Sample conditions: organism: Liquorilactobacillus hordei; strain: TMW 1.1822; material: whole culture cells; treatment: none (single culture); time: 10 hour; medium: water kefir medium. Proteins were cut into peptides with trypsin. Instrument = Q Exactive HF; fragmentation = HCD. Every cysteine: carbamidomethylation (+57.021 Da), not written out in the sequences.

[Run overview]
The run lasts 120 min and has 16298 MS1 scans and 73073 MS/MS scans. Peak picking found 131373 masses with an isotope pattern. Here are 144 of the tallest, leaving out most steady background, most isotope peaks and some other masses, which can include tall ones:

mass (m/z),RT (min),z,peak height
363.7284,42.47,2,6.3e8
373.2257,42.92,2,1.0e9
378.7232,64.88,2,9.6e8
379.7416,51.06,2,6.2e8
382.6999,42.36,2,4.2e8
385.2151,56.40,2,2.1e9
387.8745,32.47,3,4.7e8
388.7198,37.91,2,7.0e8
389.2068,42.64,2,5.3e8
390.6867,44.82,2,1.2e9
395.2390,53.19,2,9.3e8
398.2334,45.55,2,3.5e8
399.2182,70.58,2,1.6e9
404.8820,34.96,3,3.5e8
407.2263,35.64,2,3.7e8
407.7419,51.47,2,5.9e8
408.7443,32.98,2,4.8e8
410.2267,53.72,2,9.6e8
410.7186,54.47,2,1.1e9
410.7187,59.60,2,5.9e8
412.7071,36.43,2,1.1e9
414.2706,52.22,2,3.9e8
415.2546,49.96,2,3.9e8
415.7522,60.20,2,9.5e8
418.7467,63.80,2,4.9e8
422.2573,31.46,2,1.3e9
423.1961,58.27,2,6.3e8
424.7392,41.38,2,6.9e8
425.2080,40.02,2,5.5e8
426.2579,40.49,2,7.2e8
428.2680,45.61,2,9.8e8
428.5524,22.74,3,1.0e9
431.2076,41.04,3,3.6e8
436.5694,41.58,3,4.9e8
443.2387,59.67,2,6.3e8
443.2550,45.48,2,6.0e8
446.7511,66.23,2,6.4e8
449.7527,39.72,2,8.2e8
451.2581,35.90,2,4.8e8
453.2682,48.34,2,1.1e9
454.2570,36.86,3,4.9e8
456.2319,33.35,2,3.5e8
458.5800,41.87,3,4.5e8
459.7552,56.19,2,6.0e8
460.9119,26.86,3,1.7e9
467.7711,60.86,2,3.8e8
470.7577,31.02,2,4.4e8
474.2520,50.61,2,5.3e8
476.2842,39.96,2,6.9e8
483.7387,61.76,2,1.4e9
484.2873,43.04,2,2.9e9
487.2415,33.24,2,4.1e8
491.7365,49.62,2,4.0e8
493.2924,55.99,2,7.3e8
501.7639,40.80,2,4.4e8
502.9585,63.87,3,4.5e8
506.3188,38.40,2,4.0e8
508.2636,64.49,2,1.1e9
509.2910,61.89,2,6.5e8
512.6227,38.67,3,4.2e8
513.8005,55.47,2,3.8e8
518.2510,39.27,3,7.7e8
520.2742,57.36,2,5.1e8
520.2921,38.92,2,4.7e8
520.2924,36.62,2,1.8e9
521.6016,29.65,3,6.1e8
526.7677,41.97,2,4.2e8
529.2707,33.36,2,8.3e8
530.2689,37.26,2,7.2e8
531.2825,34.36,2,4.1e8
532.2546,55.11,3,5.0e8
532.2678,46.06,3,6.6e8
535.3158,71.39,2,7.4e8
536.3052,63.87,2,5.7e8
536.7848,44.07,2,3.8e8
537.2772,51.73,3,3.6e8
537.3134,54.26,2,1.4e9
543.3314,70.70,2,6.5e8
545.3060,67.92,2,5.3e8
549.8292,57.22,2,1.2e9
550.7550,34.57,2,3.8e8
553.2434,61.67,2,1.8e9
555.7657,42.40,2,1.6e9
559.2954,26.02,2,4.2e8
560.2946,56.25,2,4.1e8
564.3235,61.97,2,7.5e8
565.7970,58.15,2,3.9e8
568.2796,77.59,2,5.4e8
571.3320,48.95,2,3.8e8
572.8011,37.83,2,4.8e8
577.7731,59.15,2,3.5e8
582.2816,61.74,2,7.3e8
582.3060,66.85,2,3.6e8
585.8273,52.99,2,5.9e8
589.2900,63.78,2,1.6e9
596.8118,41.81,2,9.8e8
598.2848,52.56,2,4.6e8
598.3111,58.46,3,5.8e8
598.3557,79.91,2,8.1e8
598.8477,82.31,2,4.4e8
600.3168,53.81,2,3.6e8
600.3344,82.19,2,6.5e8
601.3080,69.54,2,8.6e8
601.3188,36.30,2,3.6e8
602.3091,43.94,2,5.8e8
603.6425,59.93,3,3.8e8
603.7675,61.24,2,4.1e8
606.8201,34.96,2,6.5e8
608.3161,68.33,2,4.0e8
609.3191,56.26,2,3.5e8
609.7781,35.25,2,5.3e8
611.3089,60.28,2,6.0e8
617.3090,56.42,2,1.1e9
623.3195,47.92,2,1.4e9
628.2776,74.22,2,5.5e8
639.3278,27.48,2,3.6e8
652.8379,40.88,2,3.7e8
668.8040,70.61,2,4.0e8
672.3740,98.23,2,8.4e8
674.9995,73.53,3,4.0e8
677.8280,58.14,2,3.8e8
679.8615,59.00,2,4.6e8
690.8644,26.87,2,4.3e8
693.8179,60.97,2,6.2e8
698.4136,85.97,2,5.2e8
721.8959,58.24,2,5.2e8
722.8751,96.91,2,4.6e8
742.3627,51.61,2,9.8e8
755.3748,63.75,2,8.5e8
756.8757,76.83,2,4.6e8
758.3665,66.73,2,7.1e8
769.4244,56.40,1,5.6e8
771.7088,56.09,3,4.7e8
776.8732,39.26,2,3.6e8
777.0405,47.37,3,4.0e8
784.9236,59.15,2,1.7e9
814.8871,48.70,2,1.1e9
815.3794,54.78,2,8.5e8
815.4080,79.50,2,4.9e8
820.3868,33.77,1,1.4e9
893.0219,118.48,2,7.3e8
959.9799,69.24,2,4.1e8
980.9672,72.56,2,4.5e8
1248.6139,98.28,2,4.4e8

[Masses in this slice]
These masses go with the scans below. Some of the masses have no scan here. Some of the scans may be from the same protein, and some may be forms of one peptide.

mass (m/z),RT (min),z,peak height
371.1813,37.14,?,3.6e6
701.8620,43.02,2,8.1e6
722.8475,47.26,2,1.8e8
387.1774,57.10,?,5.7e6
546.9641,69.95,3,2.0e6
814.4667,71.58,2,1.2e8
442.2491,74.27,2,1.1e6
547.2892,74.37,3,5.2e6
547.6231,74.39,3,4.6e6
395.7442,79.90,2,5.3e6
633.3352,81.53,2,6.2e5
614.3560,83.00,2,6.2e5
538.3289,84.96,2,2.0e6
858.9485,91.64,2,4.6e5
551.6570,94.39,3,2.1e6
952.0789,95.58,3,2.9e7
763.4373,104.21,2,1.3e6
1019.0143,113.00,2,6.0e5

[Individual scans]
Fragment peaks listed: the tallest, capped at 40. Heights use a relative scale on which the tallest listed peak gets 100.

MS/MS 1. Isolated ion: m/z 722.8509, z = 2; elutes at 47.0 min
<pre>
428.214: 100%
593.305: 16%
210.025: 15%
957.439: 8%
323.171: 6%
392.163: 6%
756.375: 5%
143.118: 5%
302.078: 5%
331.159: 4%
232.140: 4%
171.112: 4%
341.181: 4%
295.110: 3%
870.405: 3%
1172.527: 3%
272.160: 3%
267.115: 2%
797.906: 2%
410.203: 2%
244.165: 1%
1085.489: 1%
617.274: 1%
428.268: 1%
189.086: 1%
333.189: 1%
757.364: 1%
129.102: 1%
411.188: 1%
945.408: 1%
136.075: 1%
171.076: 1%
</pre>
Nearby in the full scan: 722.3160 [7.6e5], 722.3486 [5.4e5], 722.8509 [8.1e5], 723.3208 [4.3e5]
Peaks accounted for: no assignments
Peptide call: no confident match

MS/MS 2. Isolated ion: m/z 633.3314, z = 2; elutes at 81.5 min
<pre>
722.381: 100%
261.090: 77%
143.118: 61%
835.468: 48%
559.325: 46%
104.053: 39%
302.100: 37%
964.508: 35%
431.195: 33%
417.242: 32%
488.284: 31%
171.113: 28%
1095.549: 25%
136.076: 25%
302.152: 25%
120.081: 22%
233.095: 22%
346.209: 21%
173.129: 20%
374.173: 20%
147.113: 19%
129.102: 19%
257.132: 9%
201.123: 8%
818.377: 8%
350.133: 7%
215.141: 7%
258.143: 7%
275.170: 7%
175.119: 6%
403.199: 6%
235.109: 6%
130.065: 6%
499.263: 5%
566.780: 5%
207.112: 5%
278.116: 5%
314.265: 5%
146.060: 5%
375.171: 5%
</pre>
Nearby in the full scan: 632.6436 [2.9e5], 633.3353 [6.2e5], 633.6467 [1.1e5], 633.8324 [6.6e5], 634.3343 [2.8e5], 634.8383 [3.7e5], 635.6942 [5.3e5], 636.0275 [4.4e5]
Peaks accounted for: 104.053 is imm. M; 129.102 is y1-18; 136.076 is imm. Y; 143.118 is a2; 147.113 is y1; 171.113 is b2; 207.112 is internal-YA-28; 233.095 is internal-ME-28; 235.109 is internal-YA; 258.143 is y2-17; 261.090 is internal-ME; 275.170 is y2; 302.152 is b3; 346.209 is y3; 374.173 is internal-IME; 403.199 is a4; 417.242 is y4; 431.195 is b4; 488.284 is y5; 559.325 is y6; 722.381 is y7; 835.468 is y8; 964.508 is y9; 1095.549 is y10
Peptide call: GIMEIYAAAAQK (confidence 99%)

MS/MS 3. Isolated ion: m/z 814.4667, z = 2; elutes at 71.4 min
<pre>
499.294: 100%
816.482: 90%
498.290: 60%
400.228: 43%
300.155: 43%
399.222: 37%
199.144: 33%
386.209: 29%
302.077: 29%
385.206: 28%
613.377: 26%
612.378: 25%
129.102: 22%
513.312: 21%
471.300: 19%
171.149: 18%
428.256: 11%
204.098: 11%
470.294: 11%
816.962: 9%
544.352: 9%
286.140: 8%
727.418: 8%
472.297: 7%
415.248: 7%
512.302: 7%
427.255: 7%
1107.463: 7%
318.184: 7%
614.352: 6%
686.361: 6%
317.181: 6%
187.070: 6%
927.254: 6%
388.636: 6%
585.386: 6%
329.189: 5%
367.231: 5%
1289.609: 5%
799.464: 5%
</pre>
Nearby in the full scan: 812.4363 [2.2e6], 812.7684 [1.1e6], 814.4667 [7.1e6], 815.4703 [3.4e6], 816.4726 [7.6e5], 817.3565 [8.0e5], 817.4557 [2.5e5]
Peaks accounted for: no assignments
Peptide call: not identified

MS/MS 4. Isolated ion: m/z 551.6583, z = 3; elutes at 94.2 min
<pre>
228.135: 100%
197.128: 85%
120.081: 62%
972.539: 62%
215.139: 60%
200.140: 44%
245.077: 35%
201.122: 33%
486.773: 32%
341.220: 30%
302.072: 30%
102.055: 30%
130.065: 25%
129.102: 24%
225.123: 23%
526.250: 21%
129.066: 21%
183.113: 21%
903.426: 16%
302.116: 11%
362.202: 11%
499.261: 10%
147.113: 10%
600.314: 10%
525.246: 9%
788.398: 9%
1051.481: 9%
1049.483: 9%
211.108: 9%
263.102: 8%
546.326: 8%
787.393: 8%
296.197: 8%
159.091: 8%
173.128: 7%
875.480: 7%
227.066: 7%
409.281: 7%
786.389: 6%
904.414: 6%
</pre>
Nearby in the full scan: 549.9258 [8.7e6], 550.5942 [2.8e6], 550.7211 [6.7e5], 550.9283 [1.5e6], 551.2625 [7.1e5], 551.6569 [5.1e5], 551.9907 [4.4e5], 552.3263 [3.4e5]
Peaks accounted for: 102.055 is imm. E; 129.102 is y1-18; 147.113 is y1; 200.140 is a2; 211.108 is b2-17; 228.135 is b2; 341.220 is b3; 486.773 is y9(2+); 546.326 is y5; 875.480 is y8; 972.539 is y9
Peptide call: LNILNLPSLEAEAKK (confidence 90%)

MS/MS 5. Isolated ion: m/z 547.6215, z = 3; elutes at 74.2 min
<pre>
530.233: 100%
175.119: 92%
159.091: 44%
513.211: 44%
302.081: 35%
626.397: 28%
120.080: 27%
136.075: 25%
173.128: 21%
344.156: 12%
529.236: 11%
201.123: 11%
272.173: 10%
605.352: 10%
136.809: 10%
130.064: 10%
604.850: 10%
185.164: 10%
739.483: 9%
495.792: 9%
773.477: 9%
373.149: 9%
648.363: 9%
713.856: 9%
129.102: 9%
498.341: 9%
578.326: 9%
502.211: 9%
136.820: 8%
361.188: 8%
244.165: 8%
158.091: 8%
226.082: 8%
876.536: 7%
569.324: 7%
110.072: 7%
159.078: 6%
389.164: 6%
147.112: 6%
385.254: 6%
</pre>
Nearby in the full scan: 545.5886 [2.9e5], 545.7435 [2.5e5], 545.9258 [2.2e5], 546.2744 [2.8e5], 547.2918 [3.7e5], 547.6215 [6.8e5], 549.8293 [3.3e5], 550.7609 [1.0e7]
Peaks accounted for: 110.072 is imm. H; 120.080 is imm. F; 158.091 is y1-17; 175.119 is y1; 226.082 is b2-18; 272.173 is y2; 385.254 is y3; 495.792 is y8(2+); 498.341 is y4; 569.324 is y9(2+); 604.850 is y10(2+); 605.352 is y10(2+) 13C; 626.397 is y5; 648.363 is y11(2+); 739.483 is y6; 876.536 is y7
Peptide call: ENTSAFNHIQIIPR via the M+1 peak (confidence 98%)

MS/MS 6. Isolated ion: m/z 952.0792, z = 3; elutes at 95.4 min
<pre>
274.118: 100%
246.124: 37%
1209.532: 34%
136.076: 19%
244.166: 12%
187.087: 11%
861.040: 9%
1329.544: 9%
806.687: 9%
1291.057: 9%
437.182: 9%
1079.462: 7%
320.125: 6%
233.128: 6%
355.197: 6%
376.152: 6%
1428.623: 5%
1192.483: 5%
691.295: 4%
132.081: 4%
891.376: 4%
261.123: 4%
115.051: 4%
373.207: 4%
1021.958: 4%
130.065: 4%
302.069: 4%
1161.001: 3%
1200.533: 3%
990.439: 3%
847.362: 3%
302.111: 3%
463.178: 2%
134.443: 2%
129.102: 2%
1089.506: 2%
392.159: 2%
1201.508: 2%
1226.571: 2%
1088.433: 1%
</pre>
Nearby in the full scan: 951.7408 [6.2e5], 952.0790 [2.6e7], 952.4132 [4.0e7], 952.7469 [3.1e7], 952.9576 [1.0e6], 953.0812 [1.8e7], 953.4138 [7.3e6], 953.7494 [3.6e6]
Peaks accounted for: 129.102 is y1-18; 136.076 is imm. Y; 233.128 is internal-YP-28; 244.166 is y2; 246.124 is a2; 261.123 is internal-YP; 274.118 is b2; 355.197 is y3-18; 373.207 is y3; 376.152 is internal-PYD; 437.182 is b3; 691.295 is internal-PYDSID; 806.687 is y21(3+); 847.362 is y7; 861.040 is y22(3+); 1021.958 is y18(2+); 1079.462 is y19(2+); 1161.001 is y20(2+); 1192.483 is y10; 1200.533 is y21-18(2+); 1209.532 is y21(2+); 1291.057 is y22(2+); 1329.544 is y11; 1428.623 is y12
Peptide call: SWYPYDSIDEAVVHTEDEETDEPK (confidence 90%)

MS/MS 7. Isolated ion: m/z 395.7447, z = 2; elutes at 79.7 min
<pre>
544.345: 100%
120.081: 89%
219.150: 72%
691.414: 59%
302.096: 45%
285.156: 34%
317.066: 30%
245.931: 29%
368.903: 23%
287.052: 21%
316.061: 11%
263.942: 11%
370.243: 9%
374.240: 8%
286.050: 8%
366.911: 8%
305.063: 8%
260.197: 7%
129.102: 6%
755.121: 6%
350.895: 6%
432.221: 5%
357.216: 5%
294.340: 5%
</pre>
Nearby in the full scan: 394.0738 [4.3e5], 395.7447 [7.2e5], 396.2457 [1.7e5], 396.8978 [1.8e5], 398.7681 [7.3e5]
Peaks accounted for: 120.081 is imm. F; 129.102 is y1-18; 219.150 is a2; 260.197 is y2; 285.156 is internal-GLN; 357.216 is y3-17; 374.240 is y3; 432.221 is internal-FGLN; 544.345 is y5; 691.414 is y6
Peptide call: VFGLNLK (confidence 75%) or VFGINLK (confidence 20%)
The sequence fits with Ile and with Leu.

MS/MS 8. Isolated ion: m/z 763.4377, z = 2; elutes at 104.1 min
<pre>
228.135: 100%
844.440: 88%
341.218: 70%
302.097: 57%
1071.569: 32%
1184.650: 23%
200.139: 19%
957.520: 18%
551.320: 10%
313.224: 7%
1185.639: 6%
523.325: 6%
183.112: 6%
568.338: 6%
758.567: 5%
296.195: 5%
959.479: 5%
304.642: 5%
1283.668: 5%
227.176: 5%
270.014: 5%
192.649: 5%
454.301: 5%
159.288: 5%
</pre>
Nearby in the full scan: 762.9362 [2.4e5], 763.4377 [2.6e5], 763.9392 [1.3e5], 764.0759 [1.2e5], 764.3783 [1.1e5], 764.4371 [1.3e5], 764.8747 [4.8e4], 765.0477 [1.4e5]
Peaks accounted for: 200.139 is a2; 227.176 is internal-IL; 228.135 is b2; 313.224 is a3; 341.218 is b3; 454.301 is b4; 551.320 is b5-17; 568.338 is b5; 844.440 is y8; 957.520 is y9; 1071.569 is y10; 1184.650 is y11
Peptide call: LNILNLPSLEAEAK via the M+1 peak (confidence 90%)

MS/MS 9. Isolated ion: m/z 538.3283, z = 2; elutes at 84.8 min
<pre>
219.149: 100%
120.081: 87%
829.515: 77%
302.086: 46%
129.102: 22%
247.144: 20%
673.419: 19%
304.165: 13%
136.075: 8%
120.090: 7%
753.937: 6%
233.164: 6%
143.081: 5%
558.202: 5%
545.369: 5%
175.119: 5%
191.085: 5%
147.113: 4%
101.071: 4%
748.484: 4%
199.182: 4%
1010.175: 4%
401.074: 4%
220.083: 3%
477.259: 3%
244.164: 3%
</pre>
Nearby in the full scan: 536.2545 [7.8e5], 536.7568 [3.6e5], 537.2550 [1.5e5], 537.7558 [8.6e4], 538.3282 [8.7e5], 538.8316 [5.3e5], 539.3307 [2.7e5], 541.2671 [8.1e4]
Peaks accounted for: no assignments
Peptide call: none found

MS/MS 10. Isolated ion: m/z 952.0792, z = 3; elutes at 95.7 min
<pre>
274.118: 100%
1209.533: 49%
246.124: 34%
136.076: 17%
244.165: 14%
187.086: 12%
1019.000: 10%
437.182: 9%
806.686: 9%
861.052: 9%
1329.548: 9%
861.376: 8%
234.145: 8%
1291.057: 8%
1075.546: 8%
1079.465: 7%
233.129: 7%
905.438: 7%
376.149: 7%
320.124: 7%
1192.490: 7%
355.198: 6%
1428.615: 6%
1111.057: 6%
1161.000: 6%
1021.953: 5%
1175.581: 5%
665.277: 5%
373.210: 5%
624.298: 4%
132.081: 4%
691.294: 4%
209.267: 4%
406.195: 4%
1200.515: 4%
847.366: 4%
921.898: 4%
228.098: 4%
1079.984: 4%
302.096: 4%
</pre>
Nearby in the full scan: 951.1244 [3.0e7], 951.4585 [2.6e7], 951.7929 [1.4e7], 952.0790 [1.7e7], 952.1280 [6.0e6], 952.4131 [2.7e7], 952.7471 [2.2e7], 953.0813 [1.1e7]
The same precursor as scan 6 and at about the same time. Recurring here: that scan's y11, y12, y18(2+), y19(2+), y20(2+), y21(2+), y21(3+) and y22(2+).
Peaks accounted for: 136.076 is imm. Y; 244.165 is y2; 246.124 is a2; 274.118 is b2; 355.198 is y3-18; 373.210 is y3; 376.149 is internal-PYD; 437.182 is b3; 665.277 is y11(2+); 691.294 is internal-PYDSID; 806.686 is y21(3+); 847.366 is y7; 921.898 is y16(2+); 1021.953 is y18(2+); 1079.465 is y19(2+); 1161.000 is y20(2+); 1192.490 is y10; 1200.515 is y21-18(2+); 1209.533 is y21(2+); 1291.057 is y22(2+); 1329.548 is y11; 1428.615 is y12
Peptide call: SWYPYDSIDEAVVHTEDEETDEPK (confidence 99%)

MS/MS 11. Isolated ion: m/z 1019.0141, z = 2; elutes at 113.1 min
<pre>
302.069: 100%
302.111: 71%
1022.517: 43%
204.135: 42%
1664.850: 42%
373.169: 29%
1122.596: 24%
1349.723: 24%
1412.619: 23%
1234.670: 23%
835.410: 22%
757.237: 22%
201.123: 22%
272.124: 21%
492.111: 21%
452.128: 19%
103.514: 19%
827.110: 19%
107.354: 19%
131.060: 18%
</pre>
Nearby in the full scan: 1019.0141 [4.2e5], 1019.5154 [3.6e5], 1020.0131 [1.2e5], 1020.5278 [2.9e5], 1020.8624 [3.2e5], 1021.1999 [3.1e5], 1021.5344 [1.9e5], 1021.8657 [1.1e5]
Peaks accounted for: 204.135 is y2; 272.124 is b3; 373.169 is b4; 1022.517 is y9; 1234.670 is y11; 1664.850 is y15
Peptide call: GDVTPFADLVN[Deamidated]AVQEYLGK (confidence 80%)

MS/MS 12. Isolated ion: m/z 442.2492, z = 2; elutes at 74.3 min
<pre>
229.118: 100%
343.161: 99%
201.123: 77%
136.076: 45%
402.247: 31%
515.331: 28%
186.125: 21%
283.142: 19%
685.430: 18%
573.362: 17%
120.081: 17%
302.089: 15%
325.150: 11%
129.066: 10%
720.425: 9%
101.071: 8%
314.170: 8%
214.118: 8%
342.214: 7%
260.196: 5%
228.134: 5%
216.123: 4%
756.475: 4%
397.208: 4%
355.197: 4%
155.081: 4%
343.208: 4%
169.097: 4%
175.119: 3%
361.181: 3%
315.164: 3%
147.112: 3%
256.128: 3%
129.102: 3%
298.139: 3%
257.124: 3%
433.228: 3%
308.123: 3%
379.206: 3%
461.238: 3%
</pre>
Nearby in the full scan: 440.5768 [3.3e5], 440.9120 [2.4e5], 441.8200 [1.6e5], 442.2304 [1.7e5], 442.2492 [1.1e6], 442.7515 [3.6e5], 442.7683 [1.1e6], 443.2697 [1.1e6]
Peaks accounted for: 120.081 is imm. F; 129.102 is y1-18; 136.076 is imm. Y; 147.112 is y1; 260.196 is y2; 283.142 is a2; 573.362 is y5; 720.425 is y6
Peptide call: YFVDVIK (confidence 70%)

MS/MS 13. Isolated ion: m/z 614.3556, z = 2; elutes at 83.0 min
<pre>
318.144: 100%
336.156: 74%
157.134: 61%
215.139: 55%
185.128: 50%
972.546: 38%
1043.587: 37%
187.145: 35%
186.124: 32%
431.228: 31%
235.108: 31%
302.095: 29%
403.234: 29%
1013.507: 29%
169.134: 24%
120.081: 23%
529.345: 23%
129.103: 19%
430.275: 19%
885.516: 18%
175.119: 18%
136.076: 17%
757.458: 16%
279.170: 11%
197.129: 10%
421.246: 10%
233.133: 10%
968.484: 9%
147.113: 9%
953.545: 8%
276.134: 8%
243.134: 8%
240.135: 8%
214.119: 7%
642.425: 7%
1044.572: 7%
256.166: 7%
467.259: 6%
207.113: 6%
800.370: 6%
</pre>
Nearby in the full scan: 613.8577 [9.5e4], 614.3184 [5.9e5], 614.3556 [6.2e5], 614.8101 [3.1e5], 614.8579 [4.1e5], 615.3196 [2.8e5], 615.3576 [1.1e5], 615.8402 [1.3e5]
Peaks accounted for: 157.134 is a2; 175.119 is y1; 185.128 is b2; 256.166 is b3; 430.275 is y4; 529.345 is y5; 642.425 is y6; 757.458 is y7; 885.516 is y9; 972.546 is y10; 1043.587 is y11
Peptide call: ALASGADLVALAR (confidence 99%)

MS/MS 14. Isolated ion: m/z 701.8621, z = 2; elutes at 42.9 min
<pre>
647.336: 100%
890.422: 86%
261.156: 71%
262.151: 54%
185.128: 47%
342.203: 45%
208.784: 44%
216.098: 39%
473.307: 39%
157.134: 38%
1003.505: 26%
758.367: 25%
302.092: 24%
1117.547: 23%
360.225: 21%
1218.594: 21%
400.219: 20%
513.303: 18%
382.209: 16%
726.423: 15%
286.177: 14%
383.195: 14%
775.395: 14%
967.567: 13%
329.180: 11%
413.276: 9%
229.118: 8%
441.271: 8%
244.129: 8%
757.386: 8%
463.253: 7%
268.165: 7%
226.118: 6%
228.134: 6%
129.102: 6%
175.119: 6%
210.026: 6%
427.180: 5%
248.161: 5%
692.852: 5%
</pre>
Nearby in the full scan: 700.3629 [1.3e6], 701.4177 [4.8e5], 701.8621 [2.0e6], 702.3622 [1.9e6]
Peaks accounted for: 129.102 is y1-18; 157.134 is a2; 185.128 is b2; 216.098 is internal-TN; 226.118 is internal-QP; 228.134 is internal-NI; 229.118 is internal-ID; 248.161 is y2; 268.165 is b3-18; 286.177 is b3; 329.180 is internal-LTN; 382.209 is b4-18; 383.195 is b4-17; 400.219 is b4; 463.253 is y4; 513.303 is b5; 647.336 is y6; 692.852 is precursor-18(2+); 757.386 is y7-18; 758.367 is y7-17; 775.395 is y7; 890.422 is y8; 1003.505 is y9; 1117.547 is y10; 1218.594 is y11
Peptide call: ALTNIDQPSTNTK (confidence 99%)

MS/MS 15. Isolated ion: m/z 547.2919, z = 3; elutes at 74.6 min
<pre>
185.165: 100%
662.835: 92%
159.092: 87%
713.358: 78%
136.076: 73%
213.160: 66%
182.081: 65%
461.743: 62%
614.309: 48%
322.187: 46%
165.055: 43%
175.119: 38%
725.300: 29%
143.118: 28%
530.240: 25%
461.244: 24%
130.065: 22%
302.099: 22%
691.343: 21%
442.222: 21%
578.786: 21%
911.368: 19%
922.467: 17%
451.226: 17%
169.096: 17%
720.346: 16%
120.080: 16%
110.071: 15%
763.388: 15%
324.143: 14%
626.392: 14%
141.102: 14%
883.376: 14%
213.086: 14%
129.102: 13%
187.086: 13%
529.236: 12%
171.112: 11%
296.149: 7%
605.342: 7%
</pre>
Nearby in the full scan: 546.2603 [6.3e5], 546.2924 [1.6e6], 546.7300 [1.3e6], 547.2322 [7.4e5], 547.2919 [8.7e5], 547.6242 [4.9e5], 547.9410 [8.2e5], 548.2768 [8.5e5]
Peaks accounted for: 110.071 is imm. H; 120.080 is imm. F; 175.119 is y1; 626.392 is y5; 883.376 is b8-18
Peptide call: ENTSAFNHIQIIPR (confidence 30%)

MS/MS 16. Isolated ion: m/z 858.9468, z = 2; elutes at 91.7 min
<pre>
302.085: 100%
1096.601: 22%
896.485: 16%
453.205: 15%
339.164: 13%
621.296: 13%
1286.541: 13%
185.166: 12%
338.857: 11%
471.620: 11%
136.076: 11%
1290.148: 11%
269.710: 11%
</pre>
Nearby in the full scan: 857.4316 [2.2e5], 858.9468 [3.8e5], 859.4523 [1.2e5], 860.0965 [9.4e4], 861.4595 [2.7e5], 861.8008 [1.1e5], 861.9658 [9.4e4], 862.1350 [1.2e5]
Peaks accounted for: 339.164 is b3; 453.205 is b5; 621.296 is b7; 896.485 is y8; 1096.601 is y10
Peptide call: [Gln->pyro-Glu]-QLNGGPASIDVLHDVAK (confidence 85%)

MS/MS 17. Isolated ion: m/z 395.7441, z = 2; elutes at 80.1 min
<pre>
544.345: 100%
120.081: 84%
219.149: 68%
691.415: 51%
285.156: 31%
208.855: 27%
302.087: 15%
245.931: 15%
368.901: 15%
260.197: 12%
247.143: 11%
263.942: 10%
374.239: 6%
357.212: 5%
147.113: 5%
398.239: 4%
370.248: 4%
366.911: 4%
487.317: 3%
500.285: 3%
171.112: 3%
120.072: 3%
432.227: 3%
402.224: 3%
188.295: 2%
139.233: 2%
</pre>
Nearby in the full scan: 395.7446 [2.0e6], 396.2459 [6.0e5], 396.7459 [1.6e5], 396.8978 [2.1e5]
Peaks accounted for: 120.081 is imm. F; 147.113 is y1; 171.112 is internal-GL; 219.149 is a2; 247.143 is b2; 260.197 is y2; 285.156 is internal-GLN; 357.212 is y3-17; 374.239 is y3; 398.239 is internal-GLNL; 432.227 is internal-FGLN; 544.345 is y5; 691.415 is y6
Peptide call: VFGLNLK (confidence 80%) or VFGINLK (confidence 20%)
The sequence fits with Ile and with Leu.

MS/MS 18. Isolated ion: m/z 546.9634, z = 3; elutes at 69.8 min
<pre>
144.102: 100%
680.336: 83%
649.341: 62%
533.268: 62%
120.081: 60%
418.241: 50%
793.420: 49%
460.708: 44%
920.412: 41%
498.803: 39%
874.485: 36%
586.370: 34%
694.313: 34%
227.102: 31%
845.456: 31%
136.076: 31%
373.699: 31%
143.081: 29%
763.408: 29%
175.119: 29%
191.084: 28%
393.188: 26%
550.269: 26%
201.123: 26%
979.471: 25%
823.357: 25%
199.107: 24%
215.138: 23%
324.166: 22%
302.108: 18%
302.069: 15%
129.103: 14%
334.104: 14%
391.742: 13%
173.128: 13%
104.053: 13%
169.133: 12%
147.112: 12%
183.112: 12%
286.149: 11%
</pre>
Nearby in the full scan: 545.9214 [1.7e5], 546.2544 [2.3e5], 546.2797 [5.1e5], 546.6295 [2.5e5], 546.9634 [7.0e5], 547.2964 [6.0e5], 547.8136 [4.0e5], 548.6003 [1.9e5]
Peaks accounted for: 120.081 is imm. F; 175.119 is y1; 373.699 is b7(2+); 418.241 is y4; 533.268 is y5; 550.269 is b5; 649.341 is b6; 680.336 is y6; 793.420 is y7; 845.456 is b8; 874.485 is y8-18
Peptide call: AVNHQVPVIFDSGVR via the M+1 peak (confidence 99%)

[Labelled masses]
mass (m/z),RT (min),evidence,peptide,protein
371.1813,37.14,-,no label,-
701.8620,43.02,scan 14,ALTNIDQPSTNTK,L-lactate oxidase (A0A3Q8CMM2)
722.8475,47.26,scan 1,no label,-
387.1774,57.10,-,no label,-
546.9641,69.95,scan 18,AVNHQVPVIFDSGVR via the M+1 peak,L-lactate oxidase (A0A3Q8CMM2)
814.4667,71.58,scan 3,no label,-
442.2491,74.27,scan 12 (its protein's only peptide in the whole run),YFVDVIK (uncertain),"LysR family transcriptional regulator (A0A3S6QNX6), if the peptide is right (rests on one peptide)"
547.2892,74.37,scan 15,ENTSAFNHIQIIPR (only a guess),"L-lactate oxidase (A0A3Q8CMM2), if the peptide is right"
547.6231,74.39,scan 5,ENTSAFNHIQIIPR via the M+1 peak,L-lactate oxidase (A0A3Q8CMM2)
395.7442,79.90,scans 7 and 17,VFGLNLK (I or L uncertain),L-lactate oxidase (A0A3Q8CMM2)
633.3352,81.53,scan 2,GIMEIYAAAAQK,L-lactate oxidase (A0A3Q8CMM2)
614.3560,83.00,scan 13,ALASGADLVALAR,L-lactate oxidase (A0A3Q8CMM2)
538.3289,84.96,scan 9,no label,-
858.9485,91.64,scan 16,[Gln->pyro-Glu]-QLNGGPASIDVLHDVAK,L-lactate oxidase (A0A3Q8CMM2)
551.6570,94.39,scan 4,LNILNLPSLEAEAKK,L-lactate oxidase (A0A3Q8CMM2)
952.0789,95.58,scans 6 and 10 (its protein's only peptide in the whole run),SWYPYDSIDEAVVHTEDEETDEPK,rpoE (rests on one peptide)
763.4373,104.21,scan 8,LNILNLPSLEAEAK via the M+1 peak,L-lactate oxidase (A0A3Q8CMM2)
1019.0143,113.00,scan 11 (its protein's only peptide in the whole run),GDVTPFADLVN[Deamidated]AVQEYLGK (uncertain),"rpoE, if the peptide is right (rests on one peptide)"

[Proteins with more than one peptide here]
- Scans 2, 4, 5, 7, 8, 13, 14, 16, 17 and 18: 9 peptides of L-lactate oxidase (BSQ49_10455, A0A3Q8CMM2, Liquorilactobacillus hordei). These scans cover residues 16-30, 52-85, 209-220, 268-299 and 307-319 of its 367 residues. Scan 15 may belong here too.